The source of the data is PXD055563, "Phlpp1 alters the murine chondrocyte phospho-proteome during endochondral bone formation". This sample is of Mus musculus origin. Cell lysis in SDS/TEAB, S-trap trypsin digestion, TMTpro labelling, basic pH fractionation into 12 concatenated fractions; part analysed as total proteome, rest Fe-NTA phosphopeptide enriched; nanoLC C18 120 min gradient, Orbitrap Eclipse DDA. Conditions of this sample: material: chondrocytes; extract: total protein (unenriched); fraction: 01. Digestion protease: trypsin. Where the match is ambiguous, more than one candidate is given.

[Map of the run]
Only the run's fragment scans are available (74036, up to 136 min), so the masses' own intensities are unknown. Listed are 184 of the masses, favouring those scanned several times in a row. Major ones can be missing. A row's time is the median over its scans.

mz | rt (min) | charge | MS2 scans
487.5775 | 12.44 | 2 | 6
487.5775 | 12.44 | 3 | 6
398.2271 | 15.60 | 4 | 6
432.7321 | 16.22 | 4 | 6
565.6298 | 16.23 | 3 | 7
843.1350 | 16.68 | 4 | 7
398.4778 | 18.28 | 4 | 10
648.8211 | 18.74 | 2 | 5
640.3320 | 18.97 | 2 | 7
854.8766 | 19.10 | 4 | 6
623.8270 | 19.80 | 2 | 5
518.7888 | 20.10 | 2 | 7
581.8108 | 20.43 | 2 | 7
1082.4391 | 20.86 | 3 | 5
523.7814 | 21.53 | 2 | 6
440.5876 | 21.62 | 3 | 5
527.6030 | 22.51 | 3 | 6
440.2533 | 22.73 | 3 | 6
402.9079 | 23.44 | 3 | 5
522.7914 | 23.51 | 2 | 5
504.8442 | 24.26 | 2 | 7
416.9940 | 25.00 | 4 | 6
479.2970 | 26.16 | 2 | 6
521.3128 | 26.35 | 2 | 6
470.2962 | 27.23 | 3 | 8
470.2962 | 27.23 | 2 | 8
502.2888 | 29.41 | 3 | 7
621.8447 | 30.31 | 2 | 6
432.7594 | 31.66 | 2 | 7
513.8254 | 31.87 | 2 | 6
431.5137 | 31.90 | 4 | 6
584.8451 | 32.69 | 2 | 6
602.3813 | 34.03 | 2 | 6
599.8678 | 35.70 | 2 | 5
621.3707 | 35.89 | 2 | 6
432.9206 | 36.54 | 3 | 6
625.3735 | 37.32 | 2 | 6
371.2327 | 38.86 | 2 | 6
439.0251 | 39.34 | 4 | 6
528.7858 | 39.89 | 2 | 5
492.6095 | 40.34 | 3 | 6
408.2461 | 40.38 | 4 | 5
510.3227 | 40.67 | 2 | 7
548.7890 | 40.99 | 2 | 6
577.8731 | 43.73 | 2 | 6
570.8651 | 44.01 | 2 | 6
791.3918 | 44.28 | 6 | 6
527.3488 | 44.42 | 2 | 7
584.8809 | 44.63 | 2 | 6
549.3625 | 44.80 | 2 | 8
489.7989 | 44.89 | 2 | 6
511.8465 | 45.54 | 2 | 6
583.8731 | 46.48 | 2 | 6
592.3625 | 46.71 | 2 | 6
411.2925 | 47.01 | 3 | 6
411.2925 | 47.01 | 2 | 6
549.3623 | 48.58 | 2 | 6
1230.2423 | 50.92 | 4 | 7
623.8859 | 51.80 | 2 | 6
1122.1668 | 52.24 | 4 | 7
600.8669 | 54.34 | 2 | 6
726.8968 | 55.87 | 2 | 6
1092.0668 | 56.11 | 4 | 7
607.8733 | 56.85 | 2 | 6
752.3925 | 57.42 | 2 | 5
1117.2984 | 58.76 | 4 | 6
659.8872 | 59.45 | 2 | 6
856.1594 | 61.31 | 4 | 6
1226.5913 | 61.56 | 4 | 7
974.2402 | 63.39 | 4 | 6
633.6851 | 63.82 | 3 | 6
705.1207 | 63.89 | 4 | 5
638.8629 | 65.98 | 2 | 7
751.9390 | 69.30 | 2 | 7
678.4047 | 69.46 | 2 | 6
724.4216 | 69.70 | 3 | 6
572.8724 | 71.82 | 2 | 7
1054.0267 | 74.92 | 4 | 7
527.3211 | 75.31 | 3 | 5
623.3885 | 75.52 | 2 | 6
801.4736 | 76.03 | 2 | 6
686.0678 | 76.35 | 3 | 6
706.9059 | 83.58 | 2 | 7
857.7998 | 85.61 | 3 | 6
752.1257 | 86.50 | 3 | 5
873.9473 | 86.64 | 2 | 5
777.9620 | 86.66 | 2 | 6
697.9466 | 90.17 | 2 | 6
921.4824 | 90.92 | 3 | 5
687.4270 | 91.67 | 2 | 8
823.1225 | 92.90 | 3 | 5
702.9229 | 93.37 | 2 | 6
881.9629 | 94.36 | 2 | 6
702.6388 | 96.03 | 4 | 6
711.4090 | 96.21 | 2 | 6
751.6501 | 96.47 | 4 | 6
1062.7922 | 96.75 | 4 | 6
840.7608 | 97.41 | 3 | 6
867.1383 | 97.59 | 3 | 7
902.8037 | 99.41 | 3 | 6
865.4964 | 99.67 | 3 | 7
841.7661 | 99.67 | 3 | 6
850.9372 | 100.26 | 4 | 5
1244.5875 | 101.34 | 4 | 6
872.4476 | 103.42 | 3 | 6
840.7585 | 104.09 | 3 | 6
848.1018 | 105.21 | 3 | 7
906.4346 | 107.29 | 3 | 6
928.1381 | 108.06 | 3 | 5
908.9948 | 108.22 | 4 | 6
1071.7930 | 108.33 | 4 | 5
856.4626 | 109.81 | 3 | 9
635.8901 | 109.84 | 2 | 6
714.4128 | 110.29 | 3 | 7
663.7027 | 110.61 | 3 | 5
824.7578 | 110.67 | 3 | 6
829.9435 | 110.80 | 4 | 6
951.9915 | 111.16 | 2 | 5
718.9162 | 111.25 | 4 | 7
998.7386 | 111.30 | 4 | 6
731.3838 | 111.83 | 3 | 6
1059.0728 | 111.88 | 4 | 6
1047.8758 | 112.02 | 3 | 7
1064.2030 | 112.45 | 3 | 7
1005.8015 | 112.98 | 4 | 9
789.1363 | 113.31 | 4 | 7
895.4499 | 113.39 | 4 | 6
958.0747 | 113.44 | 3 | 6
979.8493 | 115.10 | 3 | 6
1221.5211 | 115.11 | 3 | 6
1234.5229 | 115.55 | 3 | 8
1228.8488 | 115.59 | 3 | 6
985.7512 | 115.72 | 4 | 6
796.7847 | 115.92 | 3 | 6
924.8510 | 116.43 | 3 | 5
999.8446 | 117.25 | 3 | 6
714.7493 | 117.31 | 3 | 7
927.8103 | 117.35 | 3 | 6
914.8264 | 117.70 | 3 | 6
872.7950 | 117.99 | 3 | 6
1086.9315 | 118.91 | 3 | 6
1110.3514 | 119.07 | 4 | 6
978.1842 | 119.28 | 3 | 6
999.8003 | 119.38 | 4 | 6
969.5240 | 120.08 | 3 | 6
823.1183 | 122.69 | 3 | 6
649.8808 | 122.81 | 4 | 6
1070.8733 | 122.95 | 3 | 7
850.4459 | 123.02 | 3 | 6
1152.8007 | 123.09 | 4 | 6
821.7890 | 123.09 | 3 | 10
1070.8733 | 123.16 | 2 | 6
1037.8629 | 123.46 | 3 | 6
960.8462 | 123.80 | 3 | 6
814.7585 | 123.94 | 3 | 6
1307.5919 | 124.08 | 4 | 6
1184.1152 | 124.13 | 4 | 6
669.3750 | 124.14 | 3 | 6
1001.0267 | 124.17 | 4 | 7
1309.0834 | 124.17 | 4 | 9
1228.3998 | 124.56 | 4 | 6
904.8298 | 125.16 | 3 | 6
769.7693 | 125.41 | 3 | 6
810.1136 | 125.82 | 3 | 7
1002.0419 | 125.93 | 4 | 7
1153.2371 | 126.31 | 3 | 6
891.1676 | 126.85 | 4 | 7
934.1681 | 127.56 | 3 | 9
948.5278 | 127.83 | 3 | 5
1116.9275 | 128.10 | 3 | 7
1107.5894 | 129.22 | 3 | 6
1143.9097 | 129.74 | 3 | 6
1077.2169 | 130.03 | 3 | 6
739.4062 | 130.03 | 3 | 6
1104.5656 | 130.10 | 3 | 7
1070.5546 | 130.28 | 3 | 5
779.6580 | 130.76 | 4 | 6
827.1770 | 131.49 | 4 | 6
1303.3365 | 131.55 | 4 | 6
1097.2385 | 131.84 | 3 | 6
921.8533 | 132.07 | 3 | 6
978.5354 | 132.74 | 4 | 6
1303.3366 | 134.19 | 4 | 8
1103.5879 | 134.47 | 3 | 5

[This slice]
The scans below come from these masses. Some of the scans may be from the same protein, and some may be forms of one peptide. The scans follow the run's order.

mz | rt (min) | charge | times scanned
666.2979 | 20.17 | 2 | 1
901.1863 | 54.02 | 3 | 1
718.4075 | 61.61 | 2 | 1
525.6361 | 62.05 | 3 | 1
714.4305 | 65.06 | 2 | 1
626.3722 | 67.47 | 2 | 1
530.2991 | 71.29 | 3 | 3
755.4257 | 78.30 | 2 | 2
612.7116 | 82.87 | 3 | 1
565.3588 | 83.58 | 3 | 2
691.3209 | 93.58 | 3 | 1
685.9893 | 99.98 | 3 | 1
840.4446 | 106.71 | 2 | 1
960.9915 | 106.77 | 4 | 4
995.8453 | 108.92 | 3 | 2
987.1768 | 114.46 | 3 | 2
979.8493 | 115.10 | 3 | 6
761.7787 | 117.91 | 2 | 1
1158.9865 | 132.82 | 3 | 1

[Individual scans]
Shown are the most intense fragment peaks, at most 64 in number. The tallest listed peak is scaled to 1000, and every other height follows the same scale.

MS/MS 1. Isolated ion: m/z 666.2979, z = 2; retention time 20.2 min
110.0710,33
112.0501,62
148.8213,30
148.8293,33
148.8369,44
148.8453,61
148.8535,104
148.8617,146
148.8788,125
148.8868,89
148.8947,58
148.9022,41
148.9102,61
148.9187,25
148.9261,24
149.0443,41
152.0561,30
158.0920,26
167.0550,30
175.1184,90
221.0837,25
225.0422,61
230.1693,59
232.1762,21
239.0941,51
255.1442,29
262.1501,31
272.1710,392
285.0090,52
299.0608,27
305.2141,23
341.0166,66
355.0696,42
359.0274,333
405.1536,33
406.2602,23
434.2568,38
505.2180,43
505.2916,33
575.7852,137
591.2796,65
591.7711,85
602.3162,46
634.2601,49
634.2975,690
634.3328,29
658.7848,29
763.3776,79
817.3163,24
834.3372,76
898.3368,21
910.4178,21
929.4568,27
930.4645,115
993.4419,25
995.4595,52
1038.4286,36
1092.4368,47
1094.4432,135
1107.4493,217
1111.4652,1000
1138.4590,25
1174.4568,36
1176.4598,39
Explained peaks: y1 +R 175.1184 | y2 +S 262.1501 | y7 898.3368 | b1 +(tmtpro)-E 434.2568 | b2 +A 505.2916 | b3 +E 634.3328 | b4 +E 763.3776 | b5 +M(ox) 910.4178 | y1-17 158.0920 | y3-17 405.1536 | y4-64 505.2180 | y5-64 634.2601 | y7-64 834.3372 | a1 406.2602 | precursor-64(2+) 634.2975 | cleaved tag 305.2141
Top hit: (tmtpro)-EAEEM(ox)C(cam)SR 0.90

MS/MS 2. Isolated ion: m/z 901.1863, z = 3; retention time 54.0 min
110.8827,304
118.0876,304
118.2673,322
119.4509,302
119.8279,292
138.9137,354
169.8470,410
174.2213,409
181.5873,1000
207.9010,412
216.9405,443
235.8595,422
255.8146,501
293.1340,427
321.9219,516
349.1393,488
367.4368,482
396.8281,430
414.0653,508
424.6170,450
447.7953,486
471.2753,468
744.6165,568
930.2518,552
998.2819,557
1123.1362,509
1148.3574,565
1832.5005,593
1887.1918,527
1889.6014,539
Explained peaks: none made
Top hit: no peptide assigned

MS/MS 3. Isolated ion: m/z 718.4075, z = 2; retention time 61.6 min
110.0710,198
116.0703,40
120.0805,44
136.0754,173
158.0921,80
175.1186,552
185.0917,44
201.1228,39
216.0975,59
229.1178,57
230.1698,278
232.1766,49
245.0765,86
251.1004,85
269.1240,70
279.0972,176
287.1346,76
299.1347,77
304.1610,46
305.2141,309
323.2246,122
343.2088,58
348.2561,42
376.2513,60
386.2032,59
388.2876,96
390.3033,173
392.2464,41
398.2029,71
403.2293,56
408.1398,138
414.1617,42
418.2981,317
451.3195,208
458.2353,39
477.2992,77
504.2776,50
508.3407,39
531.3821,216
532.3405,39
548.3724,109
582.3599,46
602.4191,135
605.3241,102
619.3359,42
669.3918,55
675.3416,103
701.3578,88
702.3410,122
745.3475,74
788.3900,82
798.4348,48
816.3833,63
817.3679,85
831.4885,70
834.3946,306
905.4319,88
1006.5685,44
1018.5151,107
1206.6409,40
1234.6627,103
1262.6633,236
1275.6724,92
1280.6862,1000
Explained peaks: y1 +R 175.1186 | y2 +E 304.1610 | y3 +V 403.2293 | y4 +T 504.2776 | y5 +T 605.3241 | y7 +N(deam)N 834.3946 | y8 +A 905.4319 | y9 +I 1018.5151 | b1 +(tmtpro)-L 418.2981 | b2 +I 531.3821 | b3 +A 602.4191 | b5 +N(deam)N 831.4885 | y1-17 158.0921 | y2-17 287.1346 | y3-17 386.2032 | y6-18 701.3578 | y6-17 702.3410 | y7-18 816.3833 | y7-17 817.3679 | a1 390.3033 | cleaved tag 305.2141
Top hit: (tmtpro)-LIAN(deam)NTTVER 0.75; else (tmtpro)-LIANN(deam)TTVER 0.25
Positional isomers that this scan does not fully resolve.

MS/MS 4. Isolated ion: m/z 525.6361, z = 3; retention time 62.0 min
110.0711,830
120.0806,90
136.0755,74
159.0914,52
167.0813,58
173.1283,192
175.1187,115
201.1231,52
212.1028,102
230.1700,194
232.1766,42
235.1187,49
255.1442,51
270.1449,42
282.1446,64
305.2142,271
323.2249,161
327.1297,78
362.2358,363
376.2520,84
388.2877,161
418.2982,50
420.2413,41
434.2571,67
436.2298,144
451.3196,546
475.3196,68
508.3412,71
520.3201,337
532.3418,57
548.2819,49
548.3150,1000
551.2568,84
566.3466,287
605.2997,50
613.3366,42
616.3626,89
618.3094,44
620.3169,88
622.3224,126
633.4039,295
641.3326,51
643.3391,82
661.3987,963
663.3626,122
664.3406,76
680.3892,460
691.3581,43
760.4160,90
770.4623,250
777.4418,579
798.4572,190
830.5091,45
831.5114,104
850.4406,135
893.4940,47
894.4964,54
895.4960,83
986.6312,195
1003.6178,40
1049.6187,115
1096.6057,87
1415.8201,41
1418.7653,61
Explained peaks: y1 +K(tmtpro) 451.3196 | y2 +D 566.3466 | y3 +N 680.3892 | y4 +P 777.4418 | b1 +(tmtpro)-G 362.2358 | b2 +W 548.3150 | b3 +L 661.3987 | b4 +H 798.4572 | y3-17 663.3626 | y4-17 760.4160 | a2 520.3201 | a3 633.4039 | a4 770.4623 | int. PN 212.1028 | int. HP 235.1187 | int. PND 327.1297 | imm H 110.0711 | imm W 159.0914 | cleaved tag 305.2142
Top hit: (tmtpro)-GWLHPNDK(tmtpro) 0.99

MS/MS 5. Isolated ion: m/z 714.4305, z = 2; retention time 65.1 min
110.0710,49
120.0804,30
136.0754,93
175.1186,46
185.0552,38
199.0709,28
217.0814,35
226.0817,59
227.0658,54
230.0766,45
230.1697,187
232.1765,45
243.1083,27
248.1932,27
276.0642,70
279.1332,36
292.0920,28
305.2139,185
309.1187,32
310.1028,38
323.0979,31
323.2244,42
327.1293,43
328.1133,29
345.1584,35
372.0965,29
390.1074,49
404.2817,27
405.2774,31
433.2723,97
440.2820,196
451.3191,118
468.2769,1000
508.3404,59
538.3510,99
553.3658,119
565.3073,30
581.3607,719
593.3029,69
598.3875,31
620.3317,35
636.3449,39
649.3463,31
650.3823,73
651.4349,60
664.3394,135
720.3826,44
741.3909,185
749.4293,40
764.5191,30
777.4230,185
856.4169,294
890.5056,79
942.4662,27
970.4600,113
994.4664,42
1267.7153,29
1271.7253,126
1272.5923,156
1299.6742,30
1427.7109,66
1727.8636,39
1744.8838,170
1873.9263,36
Explained peaks: y1 +K(tmtpro) 451.3191 | y2 +S 538.3510 | y3 +I 651.4349 | y4 +L 764.5191 | b1 +(tmtpro)-Q 433.2723 | b2 +C(cam) 593.3029 | b3 +A 664.3394 | b4 +L 777.4230 | b5 +I 890.5056 | a1 405.2774 | a2 565.3073 | a3 636.3449 | a4 749.4293 | cleaved tag 305.2139
Top hit: (tmtpro)-QC(cam)ALISK(tmtpro) 0.99

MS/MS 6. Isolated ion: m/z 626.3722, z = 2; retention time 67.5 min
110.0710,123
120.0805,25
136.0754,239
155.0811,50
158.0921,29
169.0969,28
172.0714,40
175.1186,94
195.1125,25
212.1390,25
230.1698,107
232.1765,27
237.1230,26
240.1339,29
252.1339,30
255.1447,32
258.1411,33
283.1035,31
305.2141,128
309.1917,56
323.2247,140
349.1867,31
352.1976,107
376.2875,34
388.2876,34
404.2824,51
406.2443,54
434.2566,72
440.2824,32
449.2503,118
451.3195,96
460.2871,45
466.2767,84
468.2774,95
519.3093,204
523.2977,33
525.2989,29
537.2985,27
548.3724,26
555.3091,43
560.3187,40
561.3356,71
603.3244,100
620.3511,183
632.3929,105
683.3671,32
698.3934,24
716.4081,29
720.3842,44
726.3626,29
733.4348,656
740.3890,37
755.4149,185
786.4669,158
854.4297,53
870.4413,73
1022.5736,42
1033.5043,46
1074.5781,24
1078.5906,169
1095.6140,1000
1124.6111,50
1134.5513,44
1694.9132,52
Explained peaks: y1 +R 175.1186 | y4 +PPP 466.2767 | y5 +G 523.2977 | y6 +P 620.3511 | y7 +I 733.4348 | b1 +(tmtpro)-V 404.2824 | b2 +D 519.3093 | b3 +I 632.3929 | b5 +PG 786.4669 | y1-17 158.0921 | y2-17 255.1447 | y3-17 352.1976 | y4-17 449.2503 | y6-17 603.3244 | y7-17 716.4081 | a1 376.2875 | int. PGP 252.1339 | int. PGPP 349.1867 | cleaved tag 305.2141
Top hit: (tmtpro)-VDIPGPPPR 0.99

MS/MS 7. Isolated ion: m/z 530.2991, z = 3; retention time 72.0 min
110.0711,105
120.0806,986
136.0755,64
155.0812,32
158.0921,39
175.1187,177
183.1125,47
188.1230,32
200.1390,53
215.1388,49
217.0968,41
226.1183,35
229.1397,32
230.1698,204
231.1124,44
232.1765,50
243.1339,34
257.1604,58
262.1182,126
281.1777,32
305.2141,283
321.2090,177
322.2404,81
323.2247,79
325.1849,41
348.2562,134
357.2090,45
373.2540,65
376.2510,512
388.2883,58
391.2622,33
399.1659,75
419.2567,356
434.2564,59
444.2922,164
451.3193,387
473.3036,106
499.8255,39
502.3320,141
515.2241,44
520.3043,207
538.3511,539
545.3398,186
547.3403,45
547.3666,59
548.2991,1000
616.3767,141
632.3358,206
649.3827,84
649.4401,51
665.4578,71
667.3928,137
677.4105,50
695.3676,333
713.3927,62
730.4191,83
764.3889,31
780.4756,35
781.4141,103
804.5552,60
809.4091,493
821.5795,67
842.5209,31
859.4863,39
Explained peaks: y1 +K(tmtpro) 451.3193 | y2 +S 538.3511 | y3 +E 667.3928 | y4 +L 780.4756 | b1 +(tmtpro)-N 419.2567 | b2 +E 548.2991 | b3 +F 695.3676 | b4 +N 809.4091 | y3-18 649.3827 | a1 391.2622 | a2 520.3043 | a4 781.4141 | int. LE-28 215.1388 | int. LE 243.1339 | int. FN 262.1182 | imm F 120.0806 | cleaved tag 305.2141
Top hit: (tmtpro)-NEFNLESK(tmtpro) 0.99

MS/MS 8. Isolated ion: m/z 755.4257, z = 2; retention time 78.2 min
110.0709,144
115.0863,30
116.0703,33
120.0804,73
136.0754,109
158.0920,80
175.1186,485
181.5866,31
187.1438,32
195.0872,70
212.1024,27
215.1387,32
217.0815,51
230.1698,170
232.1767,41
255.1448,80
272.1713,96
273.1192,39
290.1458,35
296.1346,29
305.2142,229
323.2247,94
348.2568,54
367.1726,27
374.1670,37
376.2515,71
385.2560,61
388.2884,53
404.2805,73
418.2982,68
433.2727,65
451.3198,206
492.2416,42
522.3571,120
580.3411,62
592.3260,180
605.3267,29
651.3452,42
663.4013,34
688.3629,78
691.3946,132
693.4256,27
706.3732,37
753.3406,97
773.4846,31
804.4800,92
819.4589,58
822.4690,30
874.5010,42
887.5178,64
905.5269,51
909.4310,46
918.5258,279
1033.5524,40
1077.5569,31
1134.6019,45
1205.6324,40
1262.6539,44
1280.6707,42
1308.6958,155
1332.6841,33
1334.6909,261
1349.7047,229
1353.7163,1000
Explained peaks: y1 +R 175.1186 | y2 +D 290.1458 | y4 +TT 492.2416 | y5 +I 605.3267 | y6 +T 706.3732 | y7 +L 819.4589 | y8 +V 918.5258 | y9 +D 1033.5524 | y10 +T 1134.6019 | b1 +(tmtpro)-A 376.2515 | b3 +TD 592.3260 | b4 +V 691.3946 | b5 +L 804.4800 | b6 +T 905.5269 | y1-17 158.0920 | y2-17 273.1192 | y3-17 374.1670 | y6-18 688.3629 | b6-18 887.5178 | a1 348.2568 | a4 663.4013 | cleaved tag 305.2142
Top hit: (tmtpro)-ATDVLTITTDR 0.99
Probable second peptide in the scan: (tmtpro)-QFLESSELPR, charge 2, m/z 755.42; its peaks: y2 272.1713 | y3 385.2560 | b2 580.3411 | b3 693.4256 | b4 822.4690 | y9 1077.5569

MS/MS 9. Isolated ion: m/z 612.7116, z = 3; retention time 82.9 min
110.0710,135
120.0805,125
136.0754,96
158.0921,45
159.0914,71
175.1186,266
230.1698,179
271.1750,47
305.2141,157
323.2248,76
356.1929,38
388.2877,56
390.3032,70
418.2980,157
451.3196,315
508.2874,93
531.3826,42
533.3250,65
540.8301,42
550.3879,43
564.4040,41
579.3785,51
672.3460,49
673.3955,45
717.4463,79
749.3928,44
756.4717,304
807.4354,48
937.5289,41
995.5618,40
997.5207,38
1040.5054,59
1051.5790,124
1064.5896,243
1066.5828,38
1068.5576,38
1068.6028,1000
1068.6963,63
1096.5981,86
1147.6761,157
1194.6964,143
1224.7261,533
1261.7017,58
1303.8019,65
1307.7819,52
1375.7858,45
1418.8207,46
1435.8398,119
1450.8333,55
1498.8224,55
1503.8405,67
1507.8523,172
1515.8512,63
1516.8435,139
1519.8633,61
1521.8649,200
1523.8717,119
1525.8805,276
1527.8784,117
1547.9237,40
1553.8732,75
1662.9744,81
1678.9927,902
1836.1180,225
Explained peaks: y1 +R 175.1186 | y6 756.4717 | y8 +K(tmtpro)D 1303.8019 | y9 +D 1418.8207 | b1 +(tmtpro)-L 418.2980 | b2 +D 533.3250 | b4(2+) +K(tmtpro)D 540.8301 | b5 +N 1194.6964 | b6 +L 1307.7819 | b7 +Q 1435.8398 | y1-17 158.0921 | y2-17 271.1750 | a1 390.3032 | precursor 1836.1180 | cleaved tag 305.2141
Top hit: (tmtpro)-LDK(tmtpro)DNLQILR 0.99

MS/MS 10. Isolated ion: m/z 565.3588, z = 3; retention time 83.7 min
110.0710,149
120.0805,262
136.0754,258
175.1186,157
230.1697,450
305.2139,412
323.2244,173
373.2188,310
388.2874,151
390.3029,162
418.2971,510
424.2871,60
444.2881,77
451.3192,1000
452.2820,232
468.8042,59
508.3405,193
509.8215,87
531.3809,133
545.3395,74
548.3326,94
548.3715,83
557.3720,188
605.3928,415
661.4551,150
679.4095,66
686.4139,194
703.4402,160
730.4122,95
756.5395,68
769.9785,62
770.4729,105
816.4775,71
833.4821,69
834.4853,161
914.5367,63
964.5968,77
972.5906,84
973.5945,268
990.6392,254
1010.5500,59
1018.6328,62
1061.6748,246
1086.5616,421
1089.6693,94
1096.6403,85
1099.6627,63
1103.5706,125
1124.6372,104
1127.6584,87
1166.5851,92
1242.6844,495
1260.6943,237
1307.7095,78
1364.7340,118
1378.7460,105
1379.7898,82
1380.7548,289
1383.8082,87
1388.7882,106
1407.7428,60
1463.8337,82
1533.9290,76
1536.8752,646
Explained peaks: y1 +K(tmtpro) 451.3192 | y2 +G 508.3405 | y3 +P 605.3928 | b6 1018.6328 | b6(2+) 509.8215 | b7 +A 1089.6693 | b7(2+) 545.3395 | b2-17 557.3720 | a6 990.6392 | a7 1061.6748 | imm F 120.0805 | cleaved tag 305.2139
Top hit: (tmtpro)-RLPLSFAPGK(tmtpro) 0.90

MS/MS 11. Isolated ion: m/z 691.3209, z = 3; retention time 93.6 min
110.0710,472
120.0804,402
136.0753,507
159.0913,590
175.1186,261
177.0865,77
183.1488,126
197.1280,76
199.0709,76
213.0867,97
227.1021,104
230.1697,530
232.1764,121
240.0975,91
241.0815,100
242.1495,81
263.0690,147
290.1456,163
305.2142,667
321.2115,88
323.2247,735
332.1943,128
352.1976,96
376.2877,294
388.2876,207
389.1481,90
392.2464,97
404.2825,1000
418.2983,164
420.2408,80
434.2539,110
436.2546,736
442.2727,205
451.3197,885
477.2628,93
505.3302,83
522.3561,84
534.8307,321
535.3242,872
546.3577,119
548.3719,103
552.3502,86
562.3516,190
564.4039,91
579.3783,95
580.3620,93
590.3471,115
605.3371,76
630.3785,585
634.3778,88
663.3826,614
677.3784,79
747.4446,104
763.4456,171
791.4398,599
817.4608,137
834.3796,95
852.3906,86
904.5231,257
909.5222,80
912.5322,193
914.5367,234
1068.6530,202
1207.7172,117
Explained peaks: y2 +AS 177.0865 | b1 +(tmtpro)-M 436.2546 | b2 +V 535.3242 | b3 +Q 663.3826 | b4 +Q 791.4398 | b5 +L 904.5231 | a4 763.4456 | cleaved tag 305.2142
Top hit: (tmtpro)-MVQQLQEDVDM(ox)EEAS 0.90

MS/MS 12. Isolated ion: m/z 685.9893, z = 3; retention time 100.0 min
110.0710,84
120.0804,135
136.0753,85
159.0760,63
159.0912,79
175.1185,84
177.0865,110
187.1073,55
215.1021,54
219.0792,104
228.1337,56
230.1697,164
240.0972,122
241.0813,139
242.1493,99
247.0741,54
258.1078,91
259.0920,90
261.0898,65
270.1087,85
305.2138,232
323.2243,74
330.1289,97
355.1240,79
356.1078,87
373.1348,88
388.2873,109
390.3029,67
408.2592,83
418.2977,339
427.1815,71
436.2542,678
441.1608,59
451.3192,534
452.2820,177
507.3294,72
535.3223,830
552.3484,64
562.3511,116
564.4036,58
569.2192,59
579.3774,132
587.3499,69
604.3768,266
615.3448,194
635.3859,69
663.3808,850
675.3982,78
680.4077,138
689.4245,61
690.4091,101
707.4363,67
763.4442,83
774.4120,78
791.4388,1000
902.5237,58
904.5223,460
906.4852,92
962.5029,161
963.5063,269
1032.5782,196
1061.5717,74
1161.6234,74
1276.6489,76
Relative to scan 11, this peptide measures about 15.99 Da lighter. Shared peaks include that scan's b1, b2, b3, b4, b5 and y2.
Explained peaks: y2 +AS 177.0865 | b1 +(tmtpro)-M 436.2542 | b2 +V 535.3223 | b3 +Q 663.3808 | b4 +Q 791.4388 | b5 +L 904.5223 | b6 +Q 1032.5782 | b7 +E 1161.6234 | b8 +D 1276.6489 | y2-18 159.0760 | b4-17 774.4120 | a1 408.2592 | a2 507.3294 | a3 635.3859 | a4 763.4442 | int. DV-28 187.1073 | int. DV 215.1021 | int. DM-28 219.0792 | int. VQ 228.1337 | int. QE-18 240.0972 | int. EE-18 241.0813 | int. QL 242.1493 | int. DM 247.0741 | int. QE 258.1078 | int. EE 259.0920 | int. ME 261.0898 | int. DVD 330.1289 | int. QED-18 355.1240 | int. QED 373.1348 | cleaved tag 305.2138
Top hit: (tmtpro)-MVQQLQEDVDMEEAS 0.99

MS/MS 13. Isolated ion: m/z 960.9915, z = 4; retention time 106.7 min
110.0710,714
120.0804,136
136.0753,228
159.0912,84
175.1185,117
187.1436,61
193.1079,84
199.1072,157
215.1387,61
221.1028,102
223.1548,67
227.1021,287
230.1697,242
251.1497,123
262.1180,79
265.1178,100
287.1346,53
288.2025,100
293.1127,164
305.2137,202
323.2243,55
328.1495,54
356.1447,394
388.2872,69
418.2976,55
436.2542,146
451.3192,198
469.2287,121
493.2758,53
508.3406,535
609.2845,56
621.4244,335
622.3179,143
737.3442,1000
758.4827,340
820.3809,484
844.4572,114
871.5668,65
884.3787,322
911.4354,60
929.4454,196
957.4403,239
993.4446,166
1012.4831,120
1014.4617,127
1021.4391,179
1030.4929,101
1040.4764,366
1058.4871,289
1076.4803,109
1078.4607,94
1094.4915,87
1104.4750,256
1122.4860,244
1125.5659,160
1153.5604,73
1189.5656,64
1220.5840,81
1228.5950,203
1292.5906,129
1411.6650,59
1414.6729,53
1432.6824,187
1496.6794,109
Explained peaks: y1 +K(tmtpro) 451.3192 | y2 +G 508.3406 | y3 +L 621.4244 | y4 +H 758.4827 | y5 +I 871.5668 | b1 +(tmtpro)-M 436.2542 | b2 +G 493.2758 | b3 +E 622.3179 | b4 +D 737.3442 | b5 +M(ox) 884.3787 | b6 +H 1021.4391 | b7 +T 1122.4860 | b9 +IG 1292.5906 | b11 +FG 1496.6794 | b5-64 820.3809 | b6-64 957.4403 | b7-64 1058.4871 | b7-18 1104.4750 | b8-18(2+) 609.2845 | b9-64 1228.5950 | b11-64 1432.6824 | a6 993.4446 | a7 1094.4915 | int. TI-28 187.1436 | int. PE-28 199.1072 | int. TI 215.1387 | int. IH-28 223.1548 | int. PE 227.1021 | int. IH 251.1497 | int. GFG 262.1180 | int. YE-28 265.1178 | int. TGQ 287.1346 | int. YE 293.1127 | int. PEE 356.1447 | int. PEEL 469.2287 | imm H 110.0710 | imm F 120.0804 | imm Y 136.0753 | cleaved tag 305.2137
Top hit: (tmtpro)-MGEDM(ox)HTIGFGIYEVPEELTGQTNIHLGK(tmtpro) 0.99

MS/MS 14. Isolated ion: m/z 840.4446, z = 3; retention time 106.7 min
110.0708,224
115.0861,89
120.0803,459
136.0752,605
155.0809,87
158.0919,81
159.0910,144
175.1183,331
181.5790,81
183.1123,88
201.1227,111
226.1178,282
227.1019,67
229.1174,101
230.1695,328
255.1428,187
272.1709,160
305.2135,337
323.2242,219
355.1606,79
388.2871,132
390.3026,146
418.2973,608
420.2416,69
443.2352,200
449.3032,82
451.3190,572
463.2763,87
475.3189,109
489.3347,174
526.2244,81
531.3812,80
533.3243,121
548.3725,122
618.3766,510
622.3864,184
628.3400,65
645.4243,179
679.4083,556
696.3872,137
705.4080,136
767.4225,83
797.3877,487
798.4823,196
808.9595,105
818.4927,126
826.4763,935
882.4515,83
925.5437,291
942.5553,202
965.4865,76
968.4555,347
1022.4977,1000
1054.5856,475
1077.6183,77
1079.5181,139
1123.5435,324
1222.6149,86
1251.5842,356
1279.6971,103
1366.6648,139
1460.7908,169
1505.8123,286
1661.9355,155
Explained peaks: y1 +R 175.1183 | y2 +P 272.1709 | y4 +GN 443.2352 | y7 +PQE 797.3877 | y9 +PQ 1022.4977 | y10 +T 1123.5435 | y11 +V 1222.6149 | y13 +GS 1366.6648 | b1 +(tmtpro)-L 418.2973 | b2 +G 475.3189 | b3 +F 622.3864 | b4 +G 679.4083 | b5 +F 826.4763 | b6 +V 925.5437 | b7 +E 1054.5856 | y1-17 158.0919 | y2-17 255.1428 | b10-18 1279.6971 | a1 390.3026 | a5 798.4823 | int. VT-18 183.1123 | int. VT 201.1227 | int. PQ 226.1178 | int. VE 229.1174 | int. PQE 355.1606 | int. PQEGN 526.2244 | imm F 120.0803 | cleaved tag 305.2135
Top hit: (tmtpro)-LGFGFVEVGSVTPQPQEGNPR 0.99

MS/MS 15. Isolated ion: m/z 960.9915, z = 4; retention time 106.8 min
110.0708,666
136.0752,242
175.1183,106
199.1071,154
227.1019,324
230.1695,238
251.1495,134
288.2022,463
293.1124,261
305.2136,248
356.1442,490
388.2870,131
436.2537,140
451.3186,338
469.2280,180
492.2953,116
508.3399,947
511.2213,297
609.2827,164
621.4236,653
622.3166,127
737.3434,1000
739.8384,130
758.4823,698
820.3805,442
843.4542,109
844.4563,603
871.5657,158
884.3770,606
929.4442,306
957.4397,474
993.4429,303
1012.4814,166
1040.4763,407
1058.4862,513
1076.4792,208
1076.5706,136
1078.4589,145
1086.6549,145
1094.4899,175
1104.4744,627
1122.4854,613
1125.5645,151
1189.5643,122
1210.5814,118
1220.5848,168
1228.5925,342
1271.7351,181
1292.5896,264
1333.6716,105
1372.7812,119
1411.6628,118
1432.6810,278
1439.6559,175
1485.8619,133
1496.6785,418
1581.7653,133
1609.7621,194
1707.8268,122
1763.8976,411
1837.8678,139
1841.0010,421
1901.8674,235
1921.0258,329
Same precursor as scan 13 and at about the same time. The peaks in common include scan 13's b7, b9, b11, y1, y2, y3, y4 and y5.
Explained peaks: y1 +K(tmtpro) 451.3186 | y2 +G 508.3399 | y3 +L 621.4236 | y4 +H 758.4823 | y5 +I 871.5657 | y7 +TN 1086.6549 | y9 +GQ 1271.7351 | y10 +T 1372.7812 | y11 +L 1485.8619 | y14 +PEE 1841.0010 | b1 +(tmtpro)-M 436.2537 | b3 +GE 622.3166 | b4 +D 737.3434 | b5 +M(ox) 884.3770 | b6(2+) +H 511.2213 | b7 +T 1122.4854 | b9 +IG 1292.5896 | b10 +F 1439.6559 | b11 +G 1496.6785 | b12 +I 1609.7621 | b14 +YE 1901.8674 | b5-64 820.3805 | b6-64 957.4397 | b7-64 1058.4862 | b7-18 1104.4744 | b8-18(2+) 609.2827 | b9-64 1228.5925 | b11-64 1432.6810 | b11-18(2+) 739.8384 | b14-64 1837.8678 | a7 1094.4899 | a10 1411.6628 | a12 1581.7653 | int. PE-28 199.1071 | int. PE 227.1019 | int. IH 251.1495 | int. YE 293.1124 | int. PEE 356.1442 | int. PEEL 469.2280 | imm H 110.0708 | imm Y 136.0752 | cleaved tag 305.2136
Top hit: (tmtpro)-MGEDM(ox)HTIGFGIYEVPEELTGQTNIHLGK(tmtpro) 0.99

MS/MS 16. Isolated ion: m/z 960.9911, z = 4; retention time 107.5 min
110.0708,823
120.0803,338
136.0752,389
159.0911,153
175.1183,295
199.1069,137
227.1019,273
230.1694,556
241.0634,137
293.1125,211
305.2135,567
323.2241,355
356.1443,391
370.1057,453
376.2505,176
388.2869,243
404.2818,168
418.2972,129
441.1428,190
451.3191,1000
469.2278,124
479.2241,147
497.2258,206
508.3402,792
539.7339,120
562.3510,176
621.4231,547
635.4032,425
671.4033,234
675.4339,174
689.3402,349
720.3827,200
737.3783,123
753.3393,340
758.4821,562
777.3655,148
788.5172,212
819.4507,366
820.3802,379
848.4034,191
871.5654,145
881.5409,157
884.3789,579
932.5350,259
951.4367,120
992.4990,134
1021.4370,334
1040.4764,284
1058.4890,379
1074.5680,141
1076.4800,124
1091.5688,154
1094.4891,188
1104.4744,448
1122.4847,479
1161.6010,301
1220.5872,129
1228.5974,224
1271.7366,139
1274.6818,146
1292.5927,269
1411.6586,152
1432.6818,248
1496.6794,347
The same precursor as scan 13. A modification may sit on another residue here, which would move the fragments between the two sites. Shared peaks include scan 13's b7, b9, b11, y1, y2, y3, y4 and y5.
Explained peaks: y1 +K(tmtpro) 451.3191 | y2 +G 508.3402 | y3 +L 621.4231 | y4 +H 758.4821 | y5 +I 871.5654 | y9 1271.7366 | b4 753.3393 | b5 +M 884.3789 | b6 +H 1021.4370 | b7 +T 1122.4847 | b9 +IG 1292.5927 | b11 +FG 1496.6794 | b14(2+) +IYE 951.4367 | b4-64 689.3402 | b5-64 820.3802 | b7-64 1058.4890 | b7-18 1104.4744 | b9-64 1228.5974 | b11-64 1432.6818 | a7 1094.4891 | int. PE-28 199.1069 | int. PE 227.1019 | int. YE 293.1125 | int. PEE 356.1443 | int. PEEL 469.2278 | imm H 110.0708 | imm F 120.0803 | imm Y 136.0752 | cleaved tag 305.2135
Top hit: (tmtpro)-M(ox)GEDMHTIGFGIYEVPEELTGQTNIHLGK(tmtpro) 0.80; else (tmtpro)-MGEDM(ox)HTIGFGIYEVPEELTGQTNIHLGK(tmtpro) 0.05
Positional isomers that this scan does not fully resolve.

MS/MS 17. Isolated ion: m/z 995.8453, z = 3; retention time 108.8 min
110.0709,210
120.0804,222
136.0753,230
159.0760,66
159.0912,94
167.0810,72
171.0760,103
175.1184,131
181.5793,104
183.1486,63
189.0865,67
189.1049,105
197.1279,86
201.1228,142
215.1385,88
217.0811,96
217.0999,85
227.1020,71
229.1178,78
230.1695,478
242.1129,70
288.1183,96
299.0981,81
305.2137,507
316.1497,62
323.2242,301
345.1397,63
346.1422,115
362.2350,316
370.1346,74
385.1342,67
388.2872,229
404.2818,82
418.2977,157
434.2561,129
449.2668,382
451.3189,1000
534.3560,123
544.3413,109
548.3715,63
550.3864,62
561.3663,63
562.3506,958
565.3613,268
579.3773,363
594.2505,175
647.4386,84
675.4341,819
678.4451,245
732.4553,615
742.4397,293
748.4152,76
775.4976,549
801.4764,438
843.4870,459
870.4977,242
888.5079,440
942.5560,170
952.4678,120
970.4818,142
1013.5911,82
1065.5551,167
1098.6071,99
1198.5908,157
Explained peaks: y1 +K(tmtpro) 451.3189 | y2 +Q 579.3773 | y3 +Y 742.4397 | y4 +T 843.4870 | y5 +V 942.5560 | y6 +A 1013.5911 | b1 +(tmtpro)-G 362.2350 | b2 +S 449.2668 | b3 +L 562.3506 | b4 +L 675.4341 | b5 +G 732.4553 | b7 +C(triox)S 970.4818 | b9 +ID 1198.5908 | y2-18 561.3663 | b3-18 544.3413 | b7-18 952.4678 | b8-18 1065.5551 | a3 534.3560 | a4 647.4386 | int. SA 159.0760 | int. TS-18 171.0760 | int. TS 189.0865 | int. IT-18 197.1279 | int. SL 201.1228 | int. IT 215.1385 | int. SE 217.0811 | int. ID 229.1178 | int. SEA 288.1183 | int. SID 316.1497 | int. SAAD 345.1397 | imm Y 136.0753 | cleaved tag 305.2137
Top hit: (tmtpro)-GSLLGC(triox)SIDITSAADSEAVTYQK(tmtpro) 0.90

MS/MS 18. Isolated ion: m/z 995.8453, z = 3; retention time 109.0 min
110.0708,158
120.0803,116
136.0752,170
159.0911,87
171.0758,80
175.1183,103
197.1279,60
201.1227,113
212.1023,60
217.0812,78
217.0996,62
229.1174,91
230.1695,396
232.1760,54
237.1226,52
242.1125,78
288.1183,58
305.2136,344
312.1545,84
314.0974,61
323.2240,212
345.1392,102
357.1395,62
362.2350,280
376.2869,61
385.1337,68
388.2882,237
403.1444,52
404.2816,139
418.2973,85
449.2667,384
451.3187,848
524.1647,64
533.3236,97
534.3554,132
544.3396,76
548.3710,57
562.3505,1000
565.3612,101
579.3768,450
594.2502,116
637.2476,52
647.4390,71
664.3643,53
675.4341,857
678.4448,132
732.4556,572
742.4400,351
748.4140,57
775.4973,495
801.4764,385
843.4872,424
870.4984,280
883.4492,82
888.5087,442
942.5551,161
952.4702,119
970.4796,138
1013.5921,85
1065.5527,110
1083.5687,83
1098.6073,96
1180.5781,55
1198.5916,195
Same precursor as scan 17 and at about the same time. Shared peaks include that scan's b7, b9, y1, y2, y3, y4, y5 and y6.
Explained peaks: y1 +K(tmtpro) 451.3187 | y2 +Q 579.3768 | y3 +Y 742.4400 | y4 +T 843.4872 | y5 +V 942.5551 | y6 +A 1013.5921 | b1 +(tmtpro)-G 362.2350 | b2 +S 449.2667 | b3 +L 562.3505 | b4 +L 675.4341 | b5 +G 732.4556 | b6 +C(triox) 883.4492 | b7 +S 970.4796 | b8 +I 1083.5687 | b9 +D 1198.5916 | b3-18 544.3396 | b7-18 952.4702 | b8-18 1065.5527 | b9-18 1180.5781 | a3 534.3554 | a4 647.4390 | int. SL 201.1227 | int. SE 217.0812 | int. ID 229.1174 | int. SEA 288.1183 | int. SAAD 345.1392 | int. ADSE 403.1444 | imm Y 136.0752 | cleaved tag 305.2136
Top hit: (tmtpro)-GSLLGC(triox)SIDITSAADSEAVTYQK(tmtpro) 0.90

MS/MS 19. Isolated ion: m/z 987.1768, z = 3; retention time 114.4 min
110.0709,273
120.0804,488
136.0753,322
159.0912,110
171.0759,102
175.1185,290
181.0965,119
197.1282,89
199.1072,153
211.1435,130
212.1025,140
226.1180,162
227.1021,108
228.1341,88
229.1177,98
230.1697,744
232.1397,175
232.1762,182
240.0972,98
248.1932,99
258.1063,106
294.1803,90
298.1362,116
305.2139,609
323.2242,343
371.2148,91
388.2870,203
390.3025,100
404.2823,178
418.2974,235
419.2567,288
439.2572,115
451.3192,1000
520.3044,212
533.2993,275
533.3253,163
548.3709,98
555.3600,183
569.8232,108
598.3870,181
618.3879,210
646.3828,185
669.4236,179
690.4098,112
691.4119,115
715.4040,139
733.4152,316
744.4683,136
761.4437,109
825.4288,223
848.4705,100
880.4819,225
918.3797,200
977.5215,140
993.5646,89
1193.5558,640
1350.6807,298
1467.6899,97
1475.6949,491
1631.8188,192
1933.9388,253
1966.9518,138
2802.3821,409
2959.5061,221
Explained peaks: y1 +K(tmtpro) 451.3192 | y2 +F 598.3870 | y3 +A 669.4236 | y9 1350.6807 | y15 1966.9518 | b1 +(tmtpro)-N 419.2567 | b2 +N 533.2993 | b3 +L 646.3828 | b4 +S 733.4152 | b5 +F 880.4819 | b6 +I 993.5646 | y12-18 1631.8188 | b4-18 715.4040 | a3 618.3879 | precursor 2959.5061 | imm F 120.0804 | cleaved tag 305.2139
Top hit: (tmtpro)-NNLSFIETSALDSTNVEEAFK(tmtpro), carrying a sodium ion in place of a proton (+21.982 Da) at an undetermined site 0.90

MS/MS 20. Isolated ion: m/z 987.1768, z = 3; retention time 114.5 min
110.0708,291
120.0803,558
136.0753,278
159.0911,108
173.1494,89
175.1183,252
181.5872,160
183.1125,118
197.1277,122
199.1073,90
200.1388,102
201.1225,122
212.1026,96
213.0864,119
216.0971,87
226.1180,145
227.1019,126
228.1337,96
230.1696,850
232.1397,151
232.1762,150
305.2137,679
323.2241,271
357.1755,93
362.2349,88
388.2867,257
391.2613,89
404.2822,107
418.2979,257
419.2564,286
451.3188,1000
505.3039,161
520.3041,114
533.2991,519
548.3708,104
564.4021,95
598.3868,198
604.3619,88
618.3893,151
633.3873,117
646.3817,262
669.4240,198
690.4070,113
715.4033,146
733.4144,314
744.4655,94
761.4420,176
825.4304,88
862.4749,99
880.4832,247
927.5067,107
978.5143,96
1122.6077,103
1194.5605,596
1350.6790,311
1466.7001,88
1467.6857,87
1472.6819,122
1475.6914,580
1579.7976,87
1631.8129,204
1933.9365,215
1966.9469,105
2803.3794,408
The same precursor as scan 19 and at about the same time. A modification may sit on another residue here, which would move the fragments between the two sites. Shared peaks include scan 19's b2, b3, b4, b5, y1, y2, y3 and y15.
Explained peaks: y1 +K(tmtpro) 451.3188 | y2 +F 598.3868 | y3 +A 669.4240 | y5 +EE 927.5067 | y15 1966.9469 | b1 +(tmtpro)-N 419.2564 | b2 +N 533.2991 | b3 +L 646.3817 | b4 +S 733.4144 | b5 +F 880.4832 | b7 +IE 1122.6077 | b12 1631.8129 | b15 +STN 1933.9365 | b4-18 715.4033 | b5-18 862.4749 | a1 391.2613 | a2 505.3039 | a3 618.3893 | imm F 120.0803 | cleaved tag 305.2137
Top hit: (tmtpro)-NNLSFIETSALDSTNVEEAFK(tmtpro) with a sodium ion in place of a proton (+21.982 Da) (unlocalised) 0.90

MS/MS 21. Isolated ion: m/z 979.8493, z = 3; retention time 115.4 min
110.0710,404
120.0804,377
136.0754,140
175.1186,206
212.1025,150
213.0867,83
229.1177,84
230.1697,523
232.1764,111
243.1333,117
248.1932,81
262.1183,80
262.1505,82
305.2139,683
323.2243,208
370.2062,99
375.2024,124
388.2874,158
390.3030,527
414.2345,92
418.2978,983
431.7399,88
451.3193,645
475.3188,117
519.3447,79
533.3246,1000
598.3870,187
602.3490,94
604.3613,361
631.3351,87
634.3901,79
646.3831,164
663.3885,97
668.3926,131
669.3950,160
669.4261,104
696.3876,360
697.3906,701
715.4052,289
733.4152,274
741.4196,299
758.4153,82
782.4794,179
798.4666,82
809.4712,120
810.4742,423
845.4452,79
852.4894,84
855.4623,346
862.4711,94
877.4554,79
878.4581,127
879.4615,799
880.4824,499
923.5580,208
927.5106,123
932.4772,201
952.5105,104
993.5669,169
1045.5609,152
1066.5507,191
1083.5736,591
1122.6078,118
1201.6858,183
Compared with scan 19, this peptide measures about 21.98 Da lighter. The peaks in common include scan 19's b3, b4, b5, b6, y1, y2 and y3.
Explained peaks: y1 +K(tmtpro) 451.3193 | y2 +F 598.3870 | y3 +A 669.4261 | y4 +E 798.4666 | y5 +E 927.5106 | b3 +(tmtpro)-NNL 646.3831 | b4 +S 733.4152 | b5 +F 880.4824 | b6 +I 993.5669 | b7 +E 1122.6078 | b4-18 715.4052 | b5-18 862.4711 | a5 852.4894 | imm F 120.0804 | cleaved tag 305.2139
Top hit: (tmtpro)-NNLSFIETSALDSTNVEEAFK(tmtpro) 0.99

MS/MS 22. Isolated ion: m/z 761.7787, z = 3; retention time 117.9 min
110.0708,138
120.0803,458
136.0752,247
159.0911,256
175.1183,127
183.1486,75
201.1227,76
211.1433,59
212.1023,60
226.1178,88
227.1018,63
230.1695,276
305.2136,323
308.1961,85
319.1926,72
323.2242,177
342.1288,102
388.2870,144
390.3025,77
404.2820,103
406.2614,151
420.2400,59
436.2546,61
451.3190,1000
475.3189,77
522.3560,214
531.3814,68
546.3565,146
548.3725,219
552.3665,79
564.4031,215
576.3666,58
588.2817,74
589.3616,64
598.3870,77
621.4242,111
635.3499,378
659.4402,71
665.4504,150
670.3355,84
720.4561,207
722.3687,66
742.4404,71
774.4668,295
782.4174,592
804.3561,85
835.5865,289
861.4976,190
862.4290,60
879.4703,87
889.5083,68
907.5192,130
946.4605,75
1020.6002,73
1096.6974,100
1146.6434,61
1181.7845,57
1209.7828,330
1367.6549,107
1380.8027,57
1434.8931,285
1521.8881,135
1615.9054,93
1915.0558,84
Explained peaks: y1 +K(tmtpro) 451.3190 | y2 +L 564.4031 | y3 +T 665.4504 | b1 +(tmtpro)-M 436.2546 | b3 +AQ 635.3499 | b4 +F 782.4174 | b5 +P 879.4703 | int. PPL 308.1961 | imm F 120.0803 | cleaved tag 305.2136
Top hit: (tmtpro)-MAQFPPLVAEDITLK(tmtpro) picked at isotope +2 0.95

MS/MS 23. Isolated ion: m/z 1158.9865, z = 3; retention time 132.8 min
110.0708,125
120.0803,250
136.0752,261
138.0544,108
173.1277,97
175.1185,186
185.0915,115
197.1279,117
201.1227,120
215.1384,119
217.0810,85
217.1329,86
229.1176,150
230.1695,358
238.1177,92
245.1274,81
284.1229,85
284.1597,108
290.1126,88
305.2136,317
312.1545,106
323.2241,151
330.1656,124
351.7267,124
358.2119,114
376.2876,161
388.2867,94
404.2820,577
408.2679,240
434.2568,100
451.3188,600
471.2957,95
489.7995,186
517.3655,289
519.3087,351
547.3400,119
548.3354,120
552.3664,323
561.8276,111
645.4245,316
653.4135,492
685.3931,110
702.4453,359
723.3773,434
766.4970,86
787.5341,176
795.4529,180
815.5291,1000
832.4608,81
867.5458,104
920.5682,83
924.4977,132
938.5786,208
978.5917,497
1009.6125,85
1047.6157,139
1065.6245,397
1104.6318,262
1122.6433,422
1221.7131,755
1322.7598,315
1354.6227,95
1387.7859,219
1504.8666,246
Explained peaks: y1 +K(tmtpro) 451.3188 | y2 +T 552.3664 | y3 +T 653.4135 | y4 +L 766.4970 | y5 +T 867.5458 | y6 +A 938.5786 | y7 +A 1009.6125 | b1 +(tmtpro)-V 404.2820 | b2 +I 517.3655 | b3 +Q 645.4245 | b4 +G 702.4453 | b5 +L 815.5291 | b6 +Y 978.5917 | b7 +S 1065.6245 | b8 +G 1122.6433 | b9 +V 1221.7131 | b10 +T 1322.7598 | y6-18 920.5682 | b7-18 1047.6157 | b8-18 1104.6318 | b12-18 1504.8666 | a1 376.2876 | a5 787.5341 | int. VT-28 173.1277 | int. TL-18 197.1279 | int. VT 201.1227 | int. TL 215.1384 | int. DT 217.0810 | int. VE 229.1176 | int. TVE-18 312.1545 | int. TVE 330.1656 | imm Y 136.0752 | cleaved tag 305.2136
Top hit: (tmtpro)-VIQGLYSGVTTVELDTLAAETAATLTTK(tmtpro) 0.99

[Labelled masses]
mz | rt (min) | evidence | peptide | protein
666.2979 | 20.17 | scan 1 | (tmtpro)-EAEEM(ox)C(cam)SR | Naa16
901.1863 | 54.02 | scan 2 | no label | -
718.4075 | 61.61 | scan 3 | (tmtpro)-LIAN(deam)NTTVER (site uncertain) | Actl6a
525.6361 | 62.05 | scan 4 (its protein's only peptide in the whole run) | (tmtpro)-GWLHPNDK(tmtpro) | Shc1 (rests on one peptide)
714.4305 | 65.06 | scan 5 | (tmtpro)-QC(cam)ALISK(tmtpro) | Rrm1
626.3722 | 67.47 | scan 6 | (tmtpro)-VDIPGPPPR | Klhdc4
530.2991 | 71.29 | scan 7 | (tmtpro)-NEFNLESK(tmtpro) | Rab11b (or a close relative)
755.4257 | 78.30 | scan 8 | (tmtpro)-ATDVLTITTDR | Mrps35
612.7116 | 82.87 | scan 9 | (tmtpro)-LDK(tmtpro)DNLQILR | Naa16
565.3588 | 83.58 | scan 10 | (tmtpro)-RLPLSFAPGK(tmtpro) | Naa16
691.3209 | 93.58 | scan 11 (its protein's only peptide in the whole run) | (tmtpro)-MVQQLQEDVDM(ox)EEAS | Rsl24d1 (rests on one peptide)
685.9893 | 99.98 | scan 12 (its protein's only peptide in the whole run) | (tmtpro)-MVQQLQEDVDMEEAS | Rsl24d1 (rests on one peptide)
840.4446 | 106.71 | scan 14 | (tmtpro)-LGFGFVEVGSVTPQPQEGNPR | Dhodh
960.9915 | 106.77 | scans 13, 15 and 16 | (tmtpro)-MGEDM(ox)HTIGFGIYEVPEELTGQTNIHLGK(tmtpro) | Capn2
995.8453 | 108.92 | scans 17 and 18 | (tmtpro)-GSLLGC(triox)SIDITSAADSEAVTYQK(tmtpro) | Capn2
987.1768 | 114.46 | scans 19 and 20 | (tmtpro)-NNLSFIETSALDSTNVEEAFK(tmtpro) with a sodium ion in place of a proton (+21.982 Da); the site is not settled | Rab11b
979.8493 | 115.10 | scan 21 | (tmtpro)-NNLSFIETSALDSTNVEEAFK(tmtpro) | Rab11b
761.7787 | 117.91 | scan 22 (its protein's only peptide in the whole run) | (tmtpro)-MAQFPPLVAEDITLK(tmtpro) picked at isotope +2 | Noa1 (rests on one peptide)
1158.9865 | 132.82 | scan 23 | (tmtpro)-VIQGLYSGVTTVELDTLAAETAATLTTK(tmtpro) | Rrm1

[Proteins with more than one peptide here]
- Scans 1, 9 and 10: 3 peptides of N-alpha-acetyltransferase 16, NatA auxiliary subunit (Naa16, Q9DBB4). These scans cover residues 109-118, 295-304 and 460-467 of its 864 residues.
- Scans 5 and 23: 2 peptides of Ribonucleoside-diphosphate reductase large subunit (Rrm1, P07742). These scans cover residues 43-70 and 237-243 of its 792 residues.
- Scans 7, 19, 20 and 21: 2 peptides of Ras-related protein Rab-11B (Rab11b, P46638). These scans cover residues 34-41 and 146-166 of its 218 residues. 1 of the peptides could also come from a close relative.
- Scans 13, 15, 16, 17 and 18: 2 peptides of Calpain-2 catalytic subunit (Capn2, O08529). These scans cover residues 235-257 and 422-450 of its 700 residues.